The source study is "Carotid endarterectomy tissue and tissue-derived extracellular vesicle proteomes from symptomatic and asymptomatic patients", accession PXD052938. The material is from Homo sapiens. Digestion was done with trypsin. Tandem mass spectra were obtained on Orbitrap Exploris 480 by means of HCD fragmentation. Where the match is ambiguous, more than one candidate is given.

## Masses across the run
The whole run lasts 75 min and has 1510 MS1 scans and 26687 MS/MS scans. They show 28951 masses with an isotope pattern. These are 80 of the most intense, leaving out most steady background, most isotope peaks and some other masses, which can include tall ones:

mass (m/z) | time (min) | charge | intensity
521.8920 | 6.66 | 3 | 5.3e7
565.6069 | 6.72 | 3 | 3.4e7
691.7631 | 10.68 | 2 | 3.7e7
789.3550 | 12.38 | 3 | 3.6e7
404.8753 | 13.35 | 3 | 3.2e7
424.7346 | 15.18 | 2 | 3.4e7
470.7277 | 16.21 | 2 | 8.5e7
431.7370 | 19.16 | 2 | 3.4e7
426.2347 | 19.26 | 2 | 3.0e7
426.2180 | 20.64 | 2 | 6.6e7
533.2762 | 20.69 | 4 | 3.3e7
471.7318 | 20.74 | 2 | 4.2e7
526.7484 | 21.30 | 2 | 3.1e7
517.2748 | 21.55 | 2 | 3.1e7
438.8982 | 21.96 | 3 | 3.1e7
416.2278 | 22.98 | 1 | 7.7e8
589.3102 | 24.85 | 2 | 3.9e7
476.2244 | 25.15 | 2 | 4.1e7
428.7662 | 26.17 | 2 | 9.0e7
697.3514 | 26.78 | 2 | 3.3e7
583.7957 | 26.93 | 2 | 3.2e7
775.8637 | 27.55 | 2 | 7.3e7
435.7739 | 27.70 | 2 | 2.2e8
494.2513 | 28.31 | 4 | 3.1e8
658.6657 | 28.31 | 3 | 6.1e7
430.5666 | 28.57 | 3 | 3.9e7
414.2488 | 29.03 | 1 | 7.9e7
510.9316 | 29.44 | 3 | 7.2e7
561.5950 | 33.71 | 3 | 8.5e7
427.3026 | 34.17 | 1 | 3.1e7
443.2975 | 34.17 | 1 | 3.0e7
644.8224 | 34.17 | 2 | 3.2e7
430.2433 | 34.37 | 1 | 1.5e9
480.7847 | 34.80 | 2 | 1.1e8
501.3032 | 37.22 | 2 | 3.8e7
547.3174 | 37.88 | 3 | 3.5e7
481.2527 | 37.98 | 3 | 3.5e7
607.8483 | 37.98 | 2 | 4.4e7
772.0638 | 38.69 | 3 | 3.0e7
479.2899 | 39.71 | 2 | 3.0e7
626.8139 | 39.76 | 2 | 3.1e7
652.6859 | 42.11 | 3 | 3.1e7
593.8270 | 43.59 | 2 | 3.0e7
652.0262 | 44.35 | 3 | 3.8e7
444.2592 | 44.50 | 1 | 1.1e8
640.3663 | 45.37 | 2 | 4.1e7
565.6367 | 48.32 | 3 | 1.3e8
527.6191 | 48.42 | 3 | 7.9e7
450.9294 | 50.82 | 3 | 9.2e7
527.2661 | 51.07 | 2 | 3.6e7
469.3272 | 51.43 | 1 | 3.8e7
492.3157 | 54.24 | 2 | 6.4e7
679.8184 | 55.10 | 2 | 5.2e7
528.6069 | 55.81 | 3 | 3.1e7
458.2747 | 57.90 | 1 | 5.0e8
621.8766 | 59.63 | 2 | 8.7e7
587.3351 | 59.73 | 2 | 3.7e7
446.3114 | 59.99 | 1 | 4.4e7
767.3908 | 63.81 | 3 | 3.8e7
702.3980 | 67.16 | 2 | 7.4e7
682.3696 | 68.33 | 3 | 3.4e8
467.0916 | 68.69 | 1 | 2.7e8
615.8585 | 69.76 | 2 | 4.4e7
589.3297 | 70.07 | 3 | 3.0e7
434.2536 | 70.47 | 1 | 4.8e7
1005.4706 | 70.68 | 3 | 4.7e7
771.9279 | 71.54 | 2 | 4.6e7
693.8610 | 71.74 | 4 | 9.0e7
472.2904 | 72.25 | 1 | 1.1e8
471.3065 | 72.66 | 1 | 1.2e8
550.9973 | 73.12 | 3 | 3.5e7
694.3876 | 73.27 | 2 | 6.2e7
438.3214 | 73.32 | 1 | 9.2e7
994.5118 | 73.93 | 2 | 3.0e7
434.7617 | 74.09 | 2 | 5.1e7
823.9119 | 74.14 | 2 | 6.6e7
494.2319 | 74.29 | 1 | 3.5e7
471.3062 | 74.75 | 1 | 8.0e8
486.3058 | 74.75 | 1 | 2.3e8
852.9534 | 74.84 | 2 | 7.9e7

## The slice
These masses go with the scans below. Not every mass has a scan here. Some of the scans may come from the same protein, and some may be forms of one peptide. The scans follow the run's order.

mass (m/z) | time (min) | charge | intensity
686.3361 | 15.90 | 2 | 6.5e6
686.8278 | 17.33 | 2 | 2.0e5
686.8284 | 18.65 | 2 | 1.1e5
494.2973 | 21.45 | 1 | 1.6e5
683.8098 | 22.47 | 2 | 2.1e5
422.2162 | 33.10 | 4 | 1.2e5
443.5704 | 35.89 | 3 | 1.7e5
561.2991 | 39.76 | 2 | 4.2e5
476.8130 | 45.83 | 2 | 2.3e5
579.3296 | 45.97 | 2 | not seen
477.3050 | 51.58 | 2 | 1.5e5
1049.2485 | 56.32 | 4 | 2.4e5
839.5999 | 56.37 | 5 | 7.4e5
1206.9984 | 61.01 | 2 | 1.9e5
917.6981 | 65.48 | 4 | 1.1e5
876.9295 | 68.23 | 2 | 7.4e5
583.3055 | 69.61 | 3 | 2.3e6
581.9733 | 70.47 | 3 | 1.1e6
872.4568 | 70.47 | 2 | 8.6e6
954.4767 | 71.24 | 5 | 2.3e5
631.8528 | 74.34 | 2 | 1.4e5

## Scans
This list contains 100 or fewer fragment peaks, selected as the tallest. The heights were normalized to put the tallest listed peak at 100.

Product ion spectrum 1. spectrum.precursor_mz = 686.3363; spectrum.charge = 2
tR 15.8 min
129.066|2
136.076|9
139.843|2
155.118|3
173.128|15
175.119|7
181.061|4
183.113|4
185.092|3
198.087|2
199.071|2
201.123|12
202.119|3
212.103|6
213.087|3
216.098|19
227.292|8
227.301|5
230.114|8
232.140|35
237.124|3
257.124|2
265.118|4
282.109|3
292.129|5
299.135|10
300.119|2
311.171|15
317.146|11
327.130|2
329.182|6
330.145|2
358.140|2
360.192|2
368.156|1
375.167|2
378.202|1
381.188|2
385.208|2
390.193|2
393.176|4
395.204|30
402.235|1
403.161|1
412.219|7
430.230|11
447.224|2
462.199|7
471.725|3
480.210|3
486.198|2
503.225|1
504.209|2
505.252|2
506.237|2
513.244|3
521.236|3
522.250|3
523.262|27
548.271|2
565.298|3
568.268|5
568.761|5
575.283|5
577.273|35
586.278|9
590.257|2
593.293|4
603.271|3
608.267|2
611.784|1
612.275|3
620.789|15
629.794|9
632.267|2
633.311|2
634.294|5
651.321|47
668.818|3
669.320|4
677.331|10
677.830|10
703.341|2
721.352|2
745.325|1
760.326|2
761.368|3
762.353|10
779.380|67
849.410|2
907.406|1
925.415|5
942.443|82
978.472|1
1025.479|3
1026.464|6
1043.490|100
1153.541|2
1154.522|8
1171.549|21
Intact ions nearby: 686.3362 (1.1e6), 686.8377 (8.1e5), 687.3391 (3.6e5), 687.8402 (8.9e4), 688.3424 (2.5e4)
Labelled peaks:
136.076  Y immonium
173.128  a2
175.119  y1
183.113  b2-H2O
198.087  int. SQ-H2O
201.123  b2
202.119  int. QT-CO
212.103  int. QT-H2O
216.098  int. SQ
230.114  int. QT
232.140  y2
237.124  int. TY-CO
257.124  int. QQ
265.118  int. TY
292.129  int. YQ
299.135  int. SQT-H2O
311.171  b3-H2O
317.146  int. SQT
329.182  b3
375.167  int. QTY-H2O
390.193  y6 2+
393.176  int. QTY
395.204  y3
402.235  a4
412.219  b4-H2O
430.230  b4
471.725  y7 2+
480.210  int. SQTY
505.252  y4-H2O
506.237  y4-NH3
513.244  y8-H2O 2+
521.236  int. QTYQ
522.250  y8 2+
523.262  y4
565.298  a5
575.283  b5-H2O
577.273  y9-H2O 2+
586.278  y9 2+
593.293  b5
620.789  y10-H2O 2+
629.794  y10 2+
634.294  y5-NH3
651.321  y5
677.331  prec-H2O 2+
677.830  prec-H2O 2+ M+1
703.341  b6-H2O
721.352  b6
762.353  y6-NH3
779.380  y6
849.410  b7
925.415  y7-NH3
942.443  y7
1025.479  y8-H2O
1026.464  y8-NH3
1043.490  y8
1153.541  y9-H2O
1154.522  y9-NH3
1171.549  y9
Putative IDs:
1. ISQTYQQQYGR [0.99]
Protein: Annexin A4 (ANXA4, P09525)

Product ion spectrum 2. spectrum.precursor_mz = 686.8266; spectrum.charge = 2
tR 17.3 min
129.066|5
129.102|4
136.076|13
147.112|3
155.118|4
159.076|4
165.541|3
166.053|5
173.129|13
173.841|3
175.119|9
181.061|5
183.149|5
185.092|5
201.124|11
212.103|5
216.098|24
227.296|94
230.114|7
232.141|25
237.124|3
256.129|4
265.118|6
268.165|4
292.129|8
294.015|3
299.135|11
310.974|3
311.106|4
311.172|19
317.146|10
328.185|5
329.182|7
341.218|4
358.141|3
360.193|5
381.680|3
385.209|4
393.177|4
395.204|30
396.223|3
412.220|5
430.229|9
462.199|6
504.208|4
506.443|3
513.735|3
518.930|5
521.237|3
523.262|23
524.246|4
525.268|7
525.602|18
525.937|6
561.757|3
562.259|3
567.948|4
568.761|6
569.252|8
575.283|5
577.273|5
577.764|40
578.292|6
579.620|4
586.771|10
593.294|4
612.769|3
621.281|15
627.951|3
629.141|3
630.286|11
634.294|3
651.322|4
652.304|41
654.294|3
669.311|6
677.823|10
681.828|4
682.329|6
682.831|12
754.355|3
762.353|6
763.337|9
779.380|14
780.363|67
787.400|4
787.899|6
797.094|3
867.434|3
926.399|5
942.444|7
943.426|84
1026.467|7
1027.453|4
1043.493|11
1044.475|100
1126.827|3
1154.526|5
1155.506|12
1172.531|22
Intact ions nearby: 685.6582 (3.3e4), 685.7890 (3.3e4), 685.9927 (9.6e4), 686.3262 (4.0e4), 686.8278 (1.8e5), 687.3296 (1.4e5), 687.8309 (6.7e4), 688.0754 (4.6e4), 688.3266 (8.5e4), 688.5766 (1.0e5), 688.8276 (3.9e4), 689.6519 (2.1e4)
Relative to scan 1, the neutral mass is about 0.98 Da heavier. Shared peaks include scan 1's b2, b3, b4, b5, y1, y2, y3 and y4. Moved by the same mass: scan 1's y5 to 652.304, y6 to 780.363, y7 to 943.426, y8 to 1044.475, y9 to 1172.531.
Labelled peaks:
136.076  Y immonium
173.129  a2
175.119  y1
201.124  b2
212.103  int. QT-H2O
216.098  int. SQ
230.114  int. QT
232.141  y2
237.124  int. TY-CO
265.118  int. TY
292.129  int. YQ
299.135  int. SQT-H2O
311.172  b3-H2O
317.146  int. SQT
329.182  b3
393.177  int. QTY
395.204  y3
412.220  b4-H2O
430.229  b4
513.735  y8-H2O 2+
521.237  int. QTYQ
523.262  y4
575.283  b5-H2O
577.764  y9-H2O 2+
586.771  y9 2+
593.294  b5
621.281  y10-H2O 2+
630.286  y10 2+
652.304  y5
677.823  prec-H2O 2+
763.337  y6-NH3
780.363  y6
926.399  y7-NH3
943.426  y7
1026.467  y8-H2O
1027.453  y8-NH3
1044.475  y8
1154.526  y9-H2O
1155.506  y9-NH3
1172.531  y9
Putative IDs:
1. ISQTYQQ[Deamidated]QYGR [0.70]
2. ISQTYQQQ[Deamidated]YGR [0.15]
3. ISQTYQ[Deamidated]QQYGR [0.10]
Localization is not certain.
Protein: Annexin A4 (ANXA4, P09525)

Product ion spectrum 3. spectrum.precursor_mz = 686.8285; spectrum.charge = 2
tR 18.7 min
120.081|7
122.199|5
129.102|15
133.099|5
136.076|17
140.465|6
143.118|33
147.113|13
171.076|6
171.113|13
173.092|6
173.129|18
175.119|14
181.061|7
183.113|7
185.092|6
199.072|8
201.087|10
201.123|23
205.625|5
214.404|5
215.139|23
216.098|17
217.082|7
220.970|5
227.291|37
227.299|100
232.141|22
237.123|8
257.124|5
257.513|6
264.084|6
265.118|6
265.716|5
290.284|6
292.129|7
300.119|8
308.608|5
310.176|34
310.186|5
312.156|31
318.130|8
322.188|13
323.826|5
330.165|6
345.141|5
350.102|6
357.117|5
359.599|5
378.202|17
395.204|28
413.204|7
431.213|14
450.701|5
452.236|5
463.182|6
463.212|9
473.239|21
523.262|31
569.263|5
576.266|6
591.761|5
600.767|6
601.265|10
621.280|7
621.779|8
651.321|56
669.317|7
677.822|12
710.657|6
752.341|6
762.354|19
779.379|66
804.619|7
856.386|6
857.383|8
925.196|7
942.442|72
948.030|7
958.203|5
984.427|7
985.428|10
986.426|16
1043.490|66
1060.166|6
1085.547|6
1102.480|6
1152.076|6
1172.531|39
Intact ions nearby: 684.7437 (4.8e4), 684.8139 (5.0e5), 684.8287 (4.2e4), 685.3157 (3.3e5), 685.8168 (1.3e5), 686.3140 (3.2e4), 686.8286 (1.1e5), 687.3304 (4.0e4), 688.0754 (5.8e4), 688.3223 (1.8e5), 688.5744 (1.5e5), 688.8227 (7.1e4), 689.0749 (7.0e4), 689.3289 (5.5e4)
Relative to scan 1, this peptide measures about 0.98 Da heavier. The peaks in common include scan 1's y1, y2, y3, y4, y5, y6, y7 and y8. Moved by the same mass: scan 1's b3 to 330.165, b4 to 431.213, y9 to 1172.531.
Labelled peaks:
136.076  Y immonium
173.129  a2
175.119  y1
183.113  b2-H2O
199.072  int. SQ[Deamidated]-H2O
201.123  b2
217.082  int. SQ[Deamidated]
232.141  y2
237.123  int. TY-CO
257.124  int. QQ
265.118  int. TY
292.129  int. YQ
300.119  int. SQ[Deamidated]T-H2O
312.156  b3-H2O
318.130  int. SQ[Deamidated]T
330.165  b3
395.204  y3
413.204  b4-H2O
431.213  b4
463.212  y7-NH3 2+
523.262  y4
576.266  b5-H2O
621.280  y10-H2O 2+
621.779  y10-NH3 2+
651.321  y5
677.822  prec-H2O 2+
762.354  y6-NH3
779.379  y6
942.442  y7
1043.490  y8
1172.531  y9
Putative IDs:
1. ISQ[Deamidated]TYQQQYGR [0.99]
Protein: Annexin A4 (ANXA4, P09525)

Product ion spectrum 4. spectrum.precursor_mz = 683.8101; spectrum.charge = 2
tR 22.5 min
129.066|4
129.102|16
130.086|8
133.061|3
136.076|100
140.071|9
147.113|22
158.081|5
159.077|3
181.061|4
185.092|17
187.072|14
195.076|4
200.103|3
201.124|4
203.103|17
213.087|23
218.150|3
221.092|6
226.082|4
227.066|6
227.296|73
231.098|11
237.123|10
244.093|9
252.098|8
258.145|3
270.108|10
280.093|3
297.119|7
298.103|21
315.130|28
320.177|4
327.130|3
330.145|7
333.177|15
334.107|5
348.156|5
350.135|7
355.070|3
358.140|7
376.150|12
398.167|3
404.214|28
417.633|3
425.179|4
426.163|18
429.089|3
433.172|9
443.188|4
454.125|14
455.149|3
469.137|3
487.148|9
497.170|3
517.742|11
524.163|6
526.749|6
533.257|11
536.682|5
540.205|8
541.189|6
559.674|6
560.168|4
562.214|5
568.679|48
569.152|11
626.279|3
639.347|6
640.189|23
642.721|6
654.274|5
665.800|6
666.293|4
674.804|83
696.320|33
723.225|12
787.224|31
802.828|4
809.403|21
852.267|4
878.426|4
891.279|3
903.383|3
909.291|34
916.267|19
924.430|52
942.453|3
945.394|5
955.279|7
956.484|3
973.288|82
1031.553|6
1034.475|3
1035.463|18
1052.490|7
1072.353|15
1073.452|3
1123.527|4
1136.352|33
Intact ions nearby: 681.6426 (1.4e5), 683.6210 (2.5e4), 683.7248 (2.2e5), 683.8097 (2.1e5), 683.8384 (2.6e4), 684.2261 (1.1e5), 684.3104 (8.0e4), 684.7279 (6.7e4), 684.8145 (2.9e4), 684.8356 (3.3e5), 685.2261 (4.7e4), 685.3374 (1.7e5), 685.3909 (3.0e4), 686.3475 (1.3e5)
Labelled peaks:
129.066  int. AG
129.102  y1-H2O
130.086  y1-NH3
136.076  Y immonium
147.113  y1
159.077  int. DA-CO
187.072  int. DA
200.103  int. AQ
226.082  b2-H2O
227.066  b2-NH3
244.093  b2
258.145  y2-H2O
297.119  b3-H2O
298.103  b3-NH3
315.130  b3
333.177  y3
404.214  y4
425.179  b4-H2O
426.163  b4-NH3
443.188  b4
517.742  y9-H2O 2+
526.749  y9 2+
533.257  y5
540.205  b5-H2O
541.189  b5-NH3
654.274  b6-NH3
674.804  prec-H2O 2+
696.320  y6
809.403  y7
924.430  y8
945.394  b8-H2O
1034.475  y9-H2O
1035.463  y9-NH3
1052.490  y9
1073.452  b10-H2O
1123.527  y10
Putative IDs:
1. QDAQDLYEAGEK [0.99]
Protein: Annexin A4 (ANXA4, P09525)

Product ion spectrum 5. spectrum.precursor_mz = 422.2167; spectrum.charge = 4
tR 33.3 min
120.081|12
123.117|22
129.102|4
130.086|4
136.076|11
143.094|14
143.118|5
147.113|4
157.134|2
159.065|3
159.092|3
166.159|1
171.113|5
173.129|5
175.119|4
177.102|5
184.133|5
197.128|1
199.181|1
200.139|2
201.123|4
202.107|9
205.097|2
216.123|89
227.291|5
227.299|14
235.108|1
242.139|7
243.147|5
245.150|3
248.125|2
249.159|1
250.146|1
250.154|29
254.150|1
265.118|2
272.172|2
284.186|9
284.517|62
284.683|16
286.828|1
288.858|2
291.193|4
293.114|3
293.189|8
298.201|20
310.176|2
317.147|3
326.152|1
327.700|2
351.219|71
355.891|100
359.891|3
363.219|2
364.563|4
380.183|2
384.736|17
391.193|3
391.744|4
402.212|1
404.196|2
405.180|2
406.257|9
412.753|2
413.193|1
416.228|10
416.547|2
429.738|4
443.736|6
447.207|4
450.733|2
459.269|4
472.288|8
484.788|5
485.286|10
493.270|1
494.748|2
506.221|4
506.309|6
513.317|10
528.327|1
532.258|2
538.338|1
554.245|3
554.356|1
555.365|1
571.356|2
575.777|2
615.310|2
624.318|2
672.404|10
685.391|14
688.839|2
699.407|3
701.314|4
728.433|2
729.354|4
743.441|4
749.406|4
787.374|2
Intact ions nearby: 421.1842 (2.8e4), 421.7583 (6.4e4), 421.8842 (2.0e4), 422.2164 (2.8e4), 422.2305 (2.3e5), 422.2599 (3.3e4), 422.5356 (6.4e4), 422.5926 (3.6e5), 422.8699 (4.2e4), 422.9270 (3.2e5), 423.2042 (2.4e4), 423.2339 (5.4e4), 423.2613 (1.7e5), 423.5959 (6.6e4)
Labelled peaks: none
Putative IDs: no confident match

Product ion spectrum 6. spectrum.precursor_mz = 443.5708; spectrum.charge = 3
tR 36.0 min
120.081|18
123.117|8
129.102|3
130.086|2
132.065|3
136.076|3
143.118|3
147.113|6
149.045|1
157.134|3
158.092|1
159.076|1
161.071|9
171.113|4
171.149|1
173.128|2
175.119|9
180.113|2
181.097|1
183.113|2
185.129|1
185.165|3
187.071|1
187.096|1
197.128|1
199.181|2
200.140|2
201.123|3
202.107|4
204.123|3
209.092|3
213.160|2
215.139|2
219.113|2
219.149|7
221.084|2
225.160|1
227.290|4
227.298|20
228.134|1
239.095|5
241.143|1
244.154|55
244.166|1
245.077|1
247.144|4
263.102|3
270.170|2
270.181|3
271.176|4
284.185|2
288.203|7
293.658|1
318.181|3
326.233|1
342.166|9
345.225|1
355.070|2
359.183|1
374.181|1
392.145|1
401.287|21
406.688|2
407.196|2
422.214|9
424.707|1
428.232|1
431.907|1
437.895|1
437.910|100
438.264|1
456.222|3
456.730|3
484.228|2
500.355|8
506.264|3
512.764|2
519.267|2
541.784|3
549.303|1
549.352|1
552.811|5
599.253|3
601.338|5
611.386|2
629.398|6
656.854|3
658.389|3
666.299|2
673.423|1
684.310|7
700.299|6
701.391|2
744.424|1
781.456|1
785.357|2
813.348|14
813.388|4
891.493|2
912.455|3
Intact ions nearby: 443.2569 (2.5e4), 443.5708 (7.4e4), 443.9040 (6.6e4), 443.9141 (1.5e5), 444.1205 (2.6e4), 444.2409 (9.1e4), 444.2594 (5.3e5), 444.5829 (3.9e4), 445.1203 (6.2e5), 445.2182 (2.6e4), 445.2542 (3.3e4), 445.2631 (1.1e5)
Labelled peaks:
120.081  F immonium
219.149  a2
247.144  b2
318.181  b3
407.196  y7 2+
437.895  prec-NH3 3+
456.730  y8 2+
484.228  y4
506.264  y9 2+
541.784  y10 2+
599.253  y5
611.386  b6-H2O
629.398  b6
700.299  y6
813.388  y7
912.455  y8
Putative IDs:
1. VFAVVITDGRHD [0.80]
Protein: Collagen alpha-2(VI) chain (COL6A2, P12110), if the peptide is right

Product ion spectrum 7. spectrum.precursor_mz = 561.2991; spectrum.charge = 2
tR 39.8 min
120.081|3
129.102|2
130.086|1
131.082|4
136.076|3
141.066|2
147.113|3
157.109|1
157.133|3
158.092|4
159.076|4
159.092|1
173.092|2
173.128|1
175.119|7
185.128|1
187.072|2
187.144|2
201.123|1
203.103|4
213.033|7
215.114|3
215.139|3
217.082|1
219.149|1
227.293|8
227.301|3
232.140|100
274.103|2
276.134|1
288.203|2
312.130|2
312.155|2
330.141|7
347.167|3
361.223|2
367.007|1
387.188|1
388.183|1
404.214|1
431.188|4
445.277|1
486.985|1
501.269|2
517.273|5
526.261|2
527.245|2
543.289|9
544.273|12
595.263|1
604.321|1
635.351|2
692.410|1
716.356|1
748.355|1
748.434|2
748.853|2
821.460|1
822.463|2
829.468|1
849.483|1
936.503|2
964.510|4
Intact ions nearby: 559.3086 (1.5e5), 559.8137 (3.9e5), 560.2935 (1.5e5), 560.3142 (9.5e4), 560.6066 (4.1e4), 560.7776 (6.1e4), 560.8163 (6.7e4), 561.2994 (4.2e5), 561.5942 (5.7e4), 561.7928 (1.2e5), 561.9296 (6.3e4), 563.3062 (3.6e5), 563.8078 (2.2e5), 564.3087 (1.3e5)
Labelled peaks: none
Putative IDs: unidentified

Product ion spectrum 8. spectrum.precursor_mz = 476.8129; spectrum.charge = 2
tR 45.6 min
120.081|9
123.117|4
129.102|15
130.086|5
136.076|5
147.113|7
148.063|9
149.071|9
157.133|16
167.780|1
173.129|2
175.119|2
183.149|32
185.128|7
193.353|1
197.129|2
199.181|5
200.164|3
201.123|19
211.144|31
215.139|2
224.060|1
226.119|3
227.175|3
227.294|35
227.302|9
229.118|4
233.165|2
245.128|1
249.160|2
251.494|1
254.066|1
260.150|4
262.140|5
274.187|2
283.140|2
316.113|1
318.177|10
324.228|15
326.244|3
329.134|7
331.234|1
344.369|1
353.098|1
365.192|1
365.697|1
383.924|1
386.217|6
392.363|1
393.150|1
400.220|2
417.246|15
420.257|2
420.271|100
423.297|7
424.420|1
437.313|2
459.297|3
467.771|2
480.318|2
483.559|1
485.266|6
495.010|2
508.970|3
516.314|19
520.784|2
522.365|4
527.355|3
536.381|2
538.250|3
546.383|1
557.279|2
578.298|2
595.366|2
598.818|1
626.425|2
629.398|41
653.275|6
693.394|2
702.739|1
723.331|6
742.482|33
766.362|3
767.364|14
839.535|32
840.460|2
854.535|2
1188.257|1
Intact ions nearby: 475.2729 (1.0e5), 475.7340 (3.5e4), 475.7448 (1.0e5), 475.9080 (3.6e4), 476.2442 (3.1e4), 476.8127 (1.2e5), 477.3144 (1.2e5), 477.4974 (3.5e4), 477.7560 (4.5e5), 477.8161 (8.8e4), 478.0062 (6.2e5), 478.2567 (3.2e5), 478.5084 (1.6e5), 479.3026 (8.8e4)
Labelled peaks:
129.102  y1-H2O
130.086  y1-NH3
147.113  y1
183.149  a2
199.181  int. LL-CO
211.144  b2
227.175  int. LL
318.177  y3
324.228  b3
326.244  int. LLV
400.220  y4-NH3
417.246  y4
420.271  y8 2+
423.297  int. PLLV
437.313  b4
516.314  y5
522.365  int. PLLVV
536.381  b5
629.398  y6
742.482  y7
839.535  y8
Putative IDs:
1. IPLLVVGNK [0.99]
Protein: Ras-related protein Ral-B (RALB, P11234)

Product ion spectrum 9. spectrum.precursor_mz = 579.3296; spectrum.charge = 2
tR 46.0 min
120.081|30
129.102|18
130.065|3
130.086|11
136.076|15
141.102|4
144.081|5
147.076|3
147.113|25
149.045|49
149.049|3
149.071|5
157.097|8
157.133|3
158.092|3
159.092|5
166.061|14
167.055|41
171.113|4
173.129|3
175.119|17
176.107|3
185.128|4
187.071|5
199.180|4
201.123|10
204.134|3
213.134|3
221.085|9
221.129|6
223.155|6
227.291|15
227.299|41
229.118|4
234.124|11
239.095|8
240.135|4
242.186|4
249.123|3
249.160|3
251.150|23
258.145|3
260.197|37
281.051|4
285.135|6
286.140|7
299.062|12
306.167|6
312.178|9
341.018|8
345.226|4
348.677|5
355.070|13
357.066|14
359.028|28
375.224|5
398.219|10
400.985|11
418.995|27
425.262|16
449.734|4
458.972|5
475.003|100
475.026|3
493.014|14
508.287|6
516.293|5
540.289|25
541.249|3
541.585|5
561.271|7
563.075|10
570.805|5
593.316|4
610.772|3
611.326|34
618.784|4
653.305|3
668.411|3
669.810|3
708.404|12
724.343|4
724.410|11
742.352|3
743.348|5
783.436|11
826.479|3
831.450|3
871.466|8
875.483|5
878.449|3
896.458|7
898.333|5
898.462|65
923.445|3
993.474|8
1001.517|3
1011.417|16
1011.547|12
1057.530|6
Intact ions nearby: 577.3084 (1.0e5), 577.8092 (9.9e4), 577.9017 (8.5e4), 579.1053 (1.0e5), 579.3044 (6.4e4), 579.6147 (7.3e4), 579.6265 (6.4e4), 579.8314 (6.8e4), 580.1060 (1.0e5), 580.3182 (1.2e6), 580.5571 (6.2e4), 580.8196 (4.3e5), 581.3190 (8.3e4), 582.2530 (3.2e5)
Labelled peaks:
129.102  y1-H2O
130.086  y1-NH3
147.113  y1
171.113  b2
242.186  y2-H2O
260.197  y2
375.224  y3
449.734  b8 2+
668.411  b6
783.436  b7
831.450  y7
898.462  b8
1011.547  b9
Putative IDs:
1. IGRDLIDDLK [0.99]
Protein: Annexin A4 (ANXA4, P09525)

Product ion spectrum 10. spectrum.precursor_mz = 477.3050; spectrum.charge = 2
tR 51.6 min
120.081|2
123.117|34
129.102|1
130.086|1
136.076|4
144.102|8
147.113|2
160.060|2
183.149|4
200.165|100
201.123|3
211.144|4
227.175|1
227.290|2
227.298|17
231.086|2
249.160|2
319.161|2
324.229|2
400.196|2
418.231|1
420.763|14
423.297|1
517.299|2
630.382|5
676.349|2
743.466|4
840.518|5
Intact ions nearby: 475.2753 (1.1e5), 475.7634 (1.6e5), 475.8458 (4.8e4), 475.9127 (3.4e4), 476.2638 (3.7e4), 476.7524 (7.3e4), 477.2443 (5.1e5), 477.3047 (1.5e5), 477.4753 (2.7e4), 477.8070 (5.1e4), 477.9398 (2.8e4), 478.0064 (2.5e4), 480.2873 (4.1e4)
Against scan 8, the neutral mass is about 0.98 Da heavier. Recurring here: scan 8's b2, b3 and y1. Shifted by that mass: scan 8's y3 to 319.161, y4 to 418.231, y5 to 517.299, y6 to 630.382, y7 to 743.466.
Labelled peaks:
129.102  y1-H2O
130.086  y1-NH3
147.113  y1
183.149  a2
211.144  b2
319.161  y3
324.229  b3
418.231  y4
420.763  y8 2+
517.299  y5
630.382  y6
743.466  y7
840.518  y8
Putative IDs:
1. IPLLVVGN[Deamidated]K [0.98]
Protein: Ras-related protein Ral-B (RALB, P11234)

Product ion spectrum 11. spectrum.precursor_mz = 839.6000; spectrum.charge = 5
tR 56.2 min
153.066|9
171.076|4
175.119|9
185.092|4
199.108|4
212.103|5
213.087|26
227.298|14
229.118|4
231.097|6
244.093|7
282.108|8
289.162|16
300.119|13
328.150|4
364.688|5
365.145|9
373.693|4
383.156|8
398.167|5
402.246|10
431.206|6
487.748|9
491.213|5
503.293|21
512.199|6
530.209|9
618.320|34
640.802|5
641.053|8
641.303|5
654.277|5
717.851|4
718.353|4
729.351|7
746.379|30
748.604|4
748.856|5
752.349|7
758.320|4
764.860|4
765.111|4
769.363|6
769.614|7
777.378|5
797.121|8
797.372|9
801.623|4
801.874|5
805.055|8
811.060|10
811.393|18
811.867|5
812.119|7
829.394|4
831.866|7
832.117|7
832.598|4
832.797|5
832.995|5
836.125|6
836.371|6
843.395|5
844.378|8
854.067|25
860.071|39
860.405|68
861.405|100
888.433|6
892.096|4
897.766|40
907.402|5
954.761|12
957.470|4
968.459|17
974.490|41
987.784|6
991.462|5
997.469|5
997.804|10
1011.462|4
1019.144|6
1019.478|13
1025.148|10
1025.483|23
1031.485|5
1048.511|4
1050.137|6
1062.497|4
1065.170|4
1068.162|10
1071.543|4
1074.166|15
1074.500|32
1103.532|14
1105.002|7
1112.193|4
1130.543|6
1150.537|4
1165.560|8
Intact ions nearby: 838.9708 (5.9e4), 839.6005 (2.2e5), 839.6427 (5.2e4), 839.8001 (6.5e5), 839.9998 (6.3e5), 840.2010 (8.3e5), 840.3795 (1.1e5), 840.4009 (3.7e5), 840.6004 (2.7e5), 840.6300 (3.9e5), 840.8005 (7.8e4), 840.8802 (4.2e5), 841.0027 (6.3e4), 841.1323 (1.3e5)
Labelled peaks:
175.119  y1
185.092  int. PD-CO
199.108  int. TP
213.087  int. PD
229.118  int. DI
231.097  int. TE
244.093  int. DQ
282.108  int. PDS-H2O
289.162  y2
300.119  int. PDS
364.688  y6-H2O 2+
373.693  y6 2+
402.246  y3
431.206  y7 2+
487.748  y8 2+
503.293  y4
530.209  int. PDSTE
618.320  y5
717.851  b13 2+
718.353  b13 2+ M+1
729.351  y6-NH3
746.379  y6
752.349  y13 2+
777.378  b20 3+
811.060  b21 3+
811.393  b21 3+ M+1
843.395  y7-H2O
844.378  y7-NH3
860.071  b22 3+
860.405  b22 3+ M+1
861.405  y7
897.766  b23 3+
957.470  y8-NH3
968.459  y17 2+
974.490  y8
997.469  b26 3+
997.804  b26 3+ M+1
1048.511  b18 2+
1071.543  b10
1074.166  b28 3+
1074.500  b28 3+ M+1
1103.532  y9
1165.560  b20 2+
Putative IDs:
1. EQGLRDIASTPHELYRNDYATM[Oxidation]LPDSTEIDQDTINR [0.99]
Protein: Collagen alpha-2(VI) chain (COL6A2, P12110)

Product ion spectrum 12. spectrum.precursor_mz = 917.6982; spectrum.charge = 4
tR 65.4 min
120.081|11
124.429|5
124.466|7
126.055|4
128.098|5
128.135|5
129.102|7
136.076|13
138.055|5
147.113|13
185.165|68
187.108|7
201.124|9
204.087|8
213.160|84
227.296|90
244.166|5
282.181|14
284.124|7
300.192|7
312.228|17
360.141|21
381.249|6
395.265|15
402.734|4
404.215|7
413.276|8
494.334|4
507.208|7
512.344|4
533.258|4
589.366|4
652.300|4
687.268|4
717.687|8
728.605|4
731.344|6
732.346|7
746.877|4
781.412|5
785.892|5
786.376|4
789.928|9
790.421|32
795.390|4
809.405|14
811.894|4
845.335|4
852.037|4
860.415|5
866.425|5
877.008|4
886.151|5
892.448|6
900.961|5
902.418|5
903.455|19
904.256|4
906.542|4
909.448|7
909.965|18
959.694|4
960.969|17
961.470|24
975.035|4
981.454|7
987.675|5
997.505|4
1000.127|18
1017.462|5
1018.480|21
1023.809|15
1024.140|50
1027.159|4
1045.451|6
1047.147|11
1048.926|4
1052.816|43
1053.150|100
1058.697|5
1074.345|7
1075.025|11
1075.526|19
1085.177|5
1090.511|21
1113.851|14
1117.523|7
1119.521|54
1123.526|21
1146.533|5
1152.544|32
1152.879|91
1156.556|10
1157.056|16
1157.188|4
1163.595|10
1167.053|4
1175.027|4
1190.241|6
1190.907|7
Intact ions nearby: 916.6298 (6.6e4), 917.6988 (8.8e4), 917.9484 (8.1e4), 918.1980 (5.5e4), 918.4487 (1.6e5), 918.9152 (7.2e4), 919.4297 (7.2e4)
Compared with scan 4, the neutral mass is about 2301.16 Da heavier. The peaks in common include scan 4's y1, y4, y5, y7 and y10.
Labelled peaks:
129.102  y1-H2O
136.076  Y immonium
147.113  y1
185.165  a2
213.160  b2
282.181  int. LVS-H2O
300.192  int. LVS
312.228  b3
381.249  b4-H2O
404.215  y4
413.276  int. LVSL
494.334  b5-H2O
507.208  int. N[Deamidated]YLD
512.344  b5
533.258  y5
809.405  y7
903.455  y16 2+
960.969  y17 2+
961.470  y17 2+ M+1
1000.127  y27 3+
1018.480  y18 2+
1023.809  y28 3+
1024.140  y28 3+ M+1
1052.816  y29 3+
1053.150  y29 3+ M+1
1075.025  y19 2+
1075.526  y19 2+ M+1
1090.511  y30 3+
1119.521  y31 3+
1123.526  y10
1152.544  y32 3+
1152.879  y32 3+ M+1
1156.556  y20 2+
1157.056  y20 2+ M+1
1190.241  y33 3+
Putative IDs:
1. VLVSLSAGGRDEGN[Deamidated]YLDDALVRQDAQDLYEAGEK [0.80]
2. VLVSLSAGGR[Deamidated]DEGNYLDDALVRQDAQDLYEAGEK [0.05]
Localization is not certain.
Protein: Annexin A4 (ANXA4, P09525)

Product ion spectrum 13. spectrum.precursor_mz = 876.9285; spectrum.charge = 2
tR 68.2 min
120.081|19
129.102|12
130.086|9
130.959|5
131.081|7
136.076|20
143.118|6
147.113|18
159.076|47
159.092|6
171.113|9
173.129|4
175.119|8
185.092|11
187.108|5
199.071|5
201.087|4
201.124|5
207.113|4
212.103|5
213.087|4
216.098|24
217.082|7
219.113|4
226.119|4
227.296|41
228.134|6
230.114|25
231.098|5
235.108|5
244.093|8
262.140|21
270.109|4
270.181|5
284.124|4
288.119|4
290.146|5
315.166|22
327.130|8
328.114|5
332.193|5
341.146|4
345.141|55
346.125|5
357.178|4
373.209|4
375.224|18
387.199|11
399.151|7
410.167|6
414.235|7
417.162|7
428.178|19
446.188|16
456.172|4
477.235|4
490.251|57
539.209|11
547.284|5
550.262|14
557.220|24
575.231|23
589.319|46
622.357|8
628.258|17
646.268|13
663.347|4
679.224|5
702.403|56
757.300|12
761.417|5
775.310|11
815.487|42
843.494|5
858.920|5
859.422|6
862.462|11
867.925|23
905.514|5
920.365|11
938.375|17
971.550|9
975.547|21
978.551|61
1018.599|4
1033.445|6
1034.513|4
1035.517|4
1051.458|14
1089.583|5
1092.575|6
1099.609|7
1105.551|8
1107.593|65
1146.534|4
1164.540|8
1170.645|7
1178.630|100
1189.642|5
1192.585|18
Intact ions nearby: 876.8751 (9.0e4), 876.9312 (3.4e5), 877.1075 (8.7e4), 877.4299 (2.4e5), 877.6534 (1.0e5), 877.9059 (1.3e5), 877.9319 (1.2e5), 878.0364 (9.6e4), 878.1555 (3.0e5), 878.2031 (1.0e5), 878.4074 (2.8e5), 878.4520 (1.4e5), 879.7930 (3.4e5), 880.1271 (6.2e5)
Labelled peaks:
175.119  y1
284.124  b3-H2O
290.146  y2
399.151  b4-H2O
417.162  b4
547.284  y5
679.224  b6
761.417  y7
862.462  y8
975.547  y9
1189.642  y11
Putative IDs:
1. SDVDM[Oxidation]DVLTTLSLGDR [0.70]
Protein: Collagen alpha-2(VI) chain (COL6A2, P12110), if the peptide is right

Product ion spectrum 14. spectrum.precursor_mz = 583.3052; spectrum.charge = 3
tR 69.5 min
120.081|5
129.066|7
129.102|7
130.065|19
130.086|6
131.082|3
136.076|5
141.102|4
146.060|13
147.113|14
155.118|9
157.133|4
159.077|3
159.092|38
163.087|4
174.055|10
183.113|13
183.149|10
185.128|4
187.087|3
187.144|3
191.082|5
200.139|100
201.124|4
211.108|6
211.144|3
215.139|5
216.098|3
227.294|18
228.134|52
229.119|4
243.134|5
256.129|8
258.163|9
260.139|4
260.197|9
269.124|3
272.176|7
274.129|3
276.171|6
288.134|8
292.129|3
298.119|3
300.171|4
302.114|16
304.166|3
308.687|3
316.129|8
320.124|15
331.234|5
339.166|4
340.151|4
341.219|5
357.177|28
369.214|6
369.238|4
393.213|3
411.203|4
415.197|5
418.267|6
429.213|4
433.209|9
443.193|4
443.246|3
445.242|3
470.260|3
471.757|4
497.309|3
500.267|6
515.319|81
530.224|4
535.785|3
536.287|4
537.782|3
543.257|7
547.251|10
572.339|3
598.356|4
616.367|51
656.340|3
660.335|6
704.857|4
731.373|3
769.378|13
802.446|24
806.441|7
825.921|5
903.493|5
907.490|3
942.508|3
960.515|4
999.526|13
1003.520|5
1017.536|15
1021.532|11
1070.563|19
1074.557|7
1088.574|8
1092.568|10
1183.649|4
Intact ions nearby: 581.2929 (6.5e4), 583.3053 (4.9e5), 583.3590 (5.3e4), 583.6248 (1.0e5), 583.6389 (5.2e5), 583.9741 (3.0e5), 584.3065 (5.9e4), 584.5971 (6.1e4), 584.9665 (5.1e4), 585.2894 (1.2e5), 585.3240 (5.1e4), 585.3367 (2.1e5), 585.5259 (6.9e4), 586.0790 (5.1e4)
Labelled peaks:
129.066  int. AG
129.102  y1-H2O
130.086  y1-NH3
131.082  int. GT-CO
147.113  y1
157.133  int. IA-CO
159.077  int. GT
159.092  W immonium
185.128  int. IA
200.139  a2
201.124  y4-NH3 2+
211.108  b2-NH3
215.139  int. LE-CO
216.098  int. GGT
228.134  b2
243.134  int. LE
256.129  int. PSA
258.163  y5 2+
260.139  int. TW-CO
260.197  y2
276.171  int. W[Trp->Kynurenin]I-CO
288.134  int. TW
292.129  int. EW[Trp->Kynurenin]-CO
300.171  y6-NH3 2+
302.114  int. EW[Trp->Kynurenin]-H2O
304.166  int. W[Trp->Kynurenin]I
308.687  y6 2+
320.124  int. EW[Trp->Kynurenin]
331.234  y3
339.166  b3-H2O
340.151  b3-NH3
357.177  b3
369.214  int. PSAL
393.213  y7-NH3 2+
415.197  int. LEW[Trp->Kynurenin]-H2O
418.267  y4
433.209  int. LEW[Trp->Kynurenin]
443.246  y8-H2O 2+
471.757  y9-H2O 2+
497.309  y5-H2O
500.267  y10-H2O 2+
515.319  y5
530.224  b4-NH3
535.785  y11-H2O 2+
536.287  y11-H2O 2+ M+1
547.251  b4
598.356  y6-H2O
616.367  y6
660.335  b5
731.373  b6
802.446  y7
903.493  y8
942.508  y9-H2O
960.515  y9
999.526  y10-H2O
1017.536  y10
1070.563  y11-H2O
1088.574  y11
1183.649  y12-H2O
Putative IDs:
1. NLEW[Trp->Kynurenin]IAGGTWTPSALK [0.90]
Protein: Collagen alpha-2(VI) chain (COL6A2, P12110)

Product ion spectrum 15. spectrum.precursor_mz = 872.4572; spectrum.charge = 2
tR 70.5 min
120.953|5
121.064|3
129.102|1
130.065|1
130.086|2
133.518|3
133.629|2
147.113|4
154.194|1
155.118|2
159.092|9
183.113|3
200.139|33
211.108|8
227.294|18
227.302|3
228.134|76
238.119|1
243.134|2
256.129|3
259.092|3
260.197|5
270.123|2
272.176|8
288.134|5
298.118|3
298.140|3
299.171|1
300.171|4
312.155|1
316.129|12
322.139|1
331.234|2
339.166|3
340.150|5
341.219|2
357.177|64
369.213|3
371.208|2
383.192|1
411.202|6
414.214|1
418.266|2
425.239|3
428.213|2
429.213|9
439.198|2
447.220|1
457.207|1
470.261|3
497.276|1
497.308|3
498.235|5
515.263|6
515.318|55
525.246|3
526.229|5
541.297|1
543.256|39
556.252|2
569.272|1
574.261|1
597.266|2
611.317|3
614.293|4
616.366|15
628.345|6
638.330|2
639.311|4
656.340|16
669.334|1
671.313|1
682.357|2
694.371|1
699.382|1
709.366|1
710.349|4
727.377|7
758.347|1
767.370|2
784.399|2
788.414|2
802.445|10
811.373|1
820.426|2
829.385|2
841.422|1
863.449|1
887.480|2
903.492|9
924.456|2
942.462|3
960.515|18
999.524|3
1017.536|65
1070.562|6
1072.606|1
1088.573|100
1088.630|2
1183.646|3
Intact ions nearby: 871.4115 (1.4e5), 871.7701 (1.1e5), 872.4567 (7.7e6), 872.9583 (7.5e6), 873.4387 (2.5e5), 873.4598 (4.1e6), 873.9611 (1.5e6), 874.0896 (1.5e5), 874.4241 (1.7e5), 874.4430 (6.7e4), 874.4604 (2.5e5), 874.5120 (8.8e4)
Compared with scan 14, this peptide measures about 3.99 Da lighter. The peaks in common include scan 14's y4, y5, y6, y7, y8, y9, y10 and y11. Shifted by that mass: that scan's b4 to 543.256, b5 to 656.340, b6 to 727.377.
Labelled peaks:
129.102  y1-H2O
130.086  y1-NH3
147.113  y1
159.092  W immonium
200.139  a2
211.108  b2-NH3
228.134  b2
238.119  int. PSA-H2O
243.134  int. LE
256.129  int. PSA
260.197  y2
270.123  int. TW-H2O
272.176  int. WI-CO
288.134  int. TW
298.118  int. EW-H2O
299.171  int. IAGG
300.171  int. WI
316.129  int. EW
331.234  y3
339.166  b3-H2O
340.150  b3-NH3
357.177  b3
369.213  int. PSAL
371.208  int. WIA
411.202  int. LEW-H2O
418.266  y4
429.213  int. LEW
497.308  y5-H2O
515.263  a4
515.318  y5
525.246  b4-H2O
526.229  b4-NH3
543.256  b4
616.366  y6
628.345  a5
638.330  b5-H2O
639.311  b5-NH3
656.340  b5
694.371  y13 2+
699.382  a6
709.366  b6-H2O
710.349  b6-NH3
727.377  b6
767.370  b7-NH3
784.399  b7
802.445  y7
841.422  b8
863.449  prec-H2O 2+
903.492  y8
924.456  b9-H2O
942.462  b9
960.515  y9
999.524  y10-H2O
1017.536  y10
1070.562  y11-H2O
1088.573  y11
1183.646  y12-H2O
Putative IDs:
1. NLEWIAGGTWTPSALK [0.99]
Protein: Collagen alpha-2(VI) chain (COL6A2, P12110)

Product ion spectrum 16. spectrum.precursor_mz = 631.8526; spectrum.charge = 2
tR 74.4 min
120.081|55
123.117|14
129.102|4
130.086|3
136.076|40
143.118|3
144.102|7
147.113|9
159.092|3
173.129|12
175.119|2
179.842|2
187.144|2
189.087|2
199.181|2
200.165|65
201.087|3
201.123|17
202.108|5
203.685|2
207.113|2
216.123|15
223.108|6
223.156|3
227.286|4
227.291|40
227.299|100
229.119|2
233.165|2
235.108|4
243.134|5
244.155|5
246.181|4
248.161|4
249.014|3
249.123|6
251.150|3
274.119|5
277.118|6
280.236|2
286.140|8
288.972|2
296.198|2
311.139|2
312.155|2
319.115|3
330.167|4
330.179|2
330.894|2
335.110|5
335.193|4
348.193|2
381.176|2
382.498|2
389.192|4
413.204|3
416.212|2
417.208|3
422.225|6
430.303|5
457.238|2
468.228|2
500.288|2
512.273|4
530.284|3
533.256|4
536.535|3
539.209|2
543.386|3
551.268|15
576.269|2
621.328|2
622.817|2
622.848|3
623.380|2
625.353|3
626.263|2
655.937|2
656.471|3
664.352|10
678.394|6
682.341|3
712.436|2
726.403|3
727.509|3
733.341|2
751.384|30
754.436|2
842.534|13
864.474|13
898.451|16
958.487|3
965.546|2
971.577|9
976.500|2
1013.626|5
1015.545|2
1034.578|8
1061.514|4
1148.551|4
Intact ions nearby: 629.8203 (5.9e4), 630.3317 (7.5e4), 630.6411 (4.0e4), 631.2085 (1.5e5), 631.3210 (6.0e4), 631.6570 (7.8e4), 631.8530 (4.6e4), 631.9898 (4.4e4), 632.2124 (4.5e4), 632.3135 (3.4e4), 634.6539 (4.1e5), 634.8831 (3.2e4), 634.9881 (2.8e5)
Labelled peaks:
120.081  F immonium
129.102  y1-H2O
130.086  y1-NH3
147.113  y1
246.181  y2
274.119  b3-H2O
430.303  y4
543.386  y5
622.848  prec-H2O 2+
656.471  y6
727.509  y7
842.534  y8
971.577  y9
Putative IDs:
1. GSFEDALLAIVK [0.98]
Protein: Annexin A4 (ANXA4, P09525)

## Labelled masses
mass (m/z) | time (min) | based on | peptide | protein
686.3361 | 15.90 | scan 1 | ISQTYQQQYGR | ANXA4
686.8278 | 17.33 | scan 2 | ISQTYQQ[Deamidated]QYGR (site uncertain) | ANXA4
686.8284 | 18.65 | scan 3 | ISQ[Deamidated]TYQQQYGR | ANXA4
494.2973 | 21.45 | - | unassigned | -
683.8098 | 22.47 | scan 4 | QDAQDLYEAGEK | ANXA4
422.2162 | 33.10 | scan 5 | unassigned | -
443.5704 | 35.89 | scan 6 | VFAVVITDGRHD (uncertain) | COL6A2, if the peptide is right
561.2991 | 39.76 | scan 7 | unassigned | -
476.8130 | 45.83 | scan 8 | IPLLVVGNK | RALB
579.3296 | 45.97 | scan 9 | IGRDLIDDLK | ANXA4
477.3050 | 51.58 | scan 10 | IPLLVVGN[Deamidated]K | RALB
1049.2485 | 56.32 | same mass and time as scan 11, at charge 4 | EQGLRDIASTPHELYRNDYATM[Oxidation]LPDSTEIDQDTINR | COL6A2
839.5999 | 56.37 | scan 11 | EQGLRDIASTPHELYRNDYATM[Oxidation]LPDSTEIDQDTINR | COL6A2
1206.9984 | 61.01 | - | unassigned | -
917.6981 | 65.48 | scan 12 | VLVSLSAGGRDEGN[Deamidated]YLDDALVRQDAQDLYEAGEK (site uncertain) | ANXA4
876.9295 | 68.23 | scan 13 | SDVDM[Oxidation]DVLTTLSLGDR (uncertain) | COL6A2, if the peptide is right
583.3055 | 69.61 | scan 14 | NLEW[Trp->Kynurenin]IAGGTWTPSALK | COL6A2
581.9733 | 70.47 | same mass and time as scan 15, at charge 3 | NLEWIAGGTWTPSALK | COL6A2
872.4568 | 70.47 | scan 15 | NLEWIAGGTWTPSALK | COL6A2
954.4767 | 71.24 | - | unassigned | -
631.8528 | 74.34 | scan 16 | GSFEDALLAIVK | ANXA4

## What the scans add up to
- Scans 1, 2, 3, 4, 9, 12 and 16: 5 peptides of Annexin A4 (ANXA4, P09525). These scans cover residues 60-69, 124-134, 151-184 and 230-241 of its 319 residues.
- Scans 11, 14 and 15: 2 peptides of Collagen alpha-2(VI) chain (COL6A2, P12110). These scans cover residues 198-233 and 693-708 of its 1019 residues. Scans 6 and 13 may belong here too.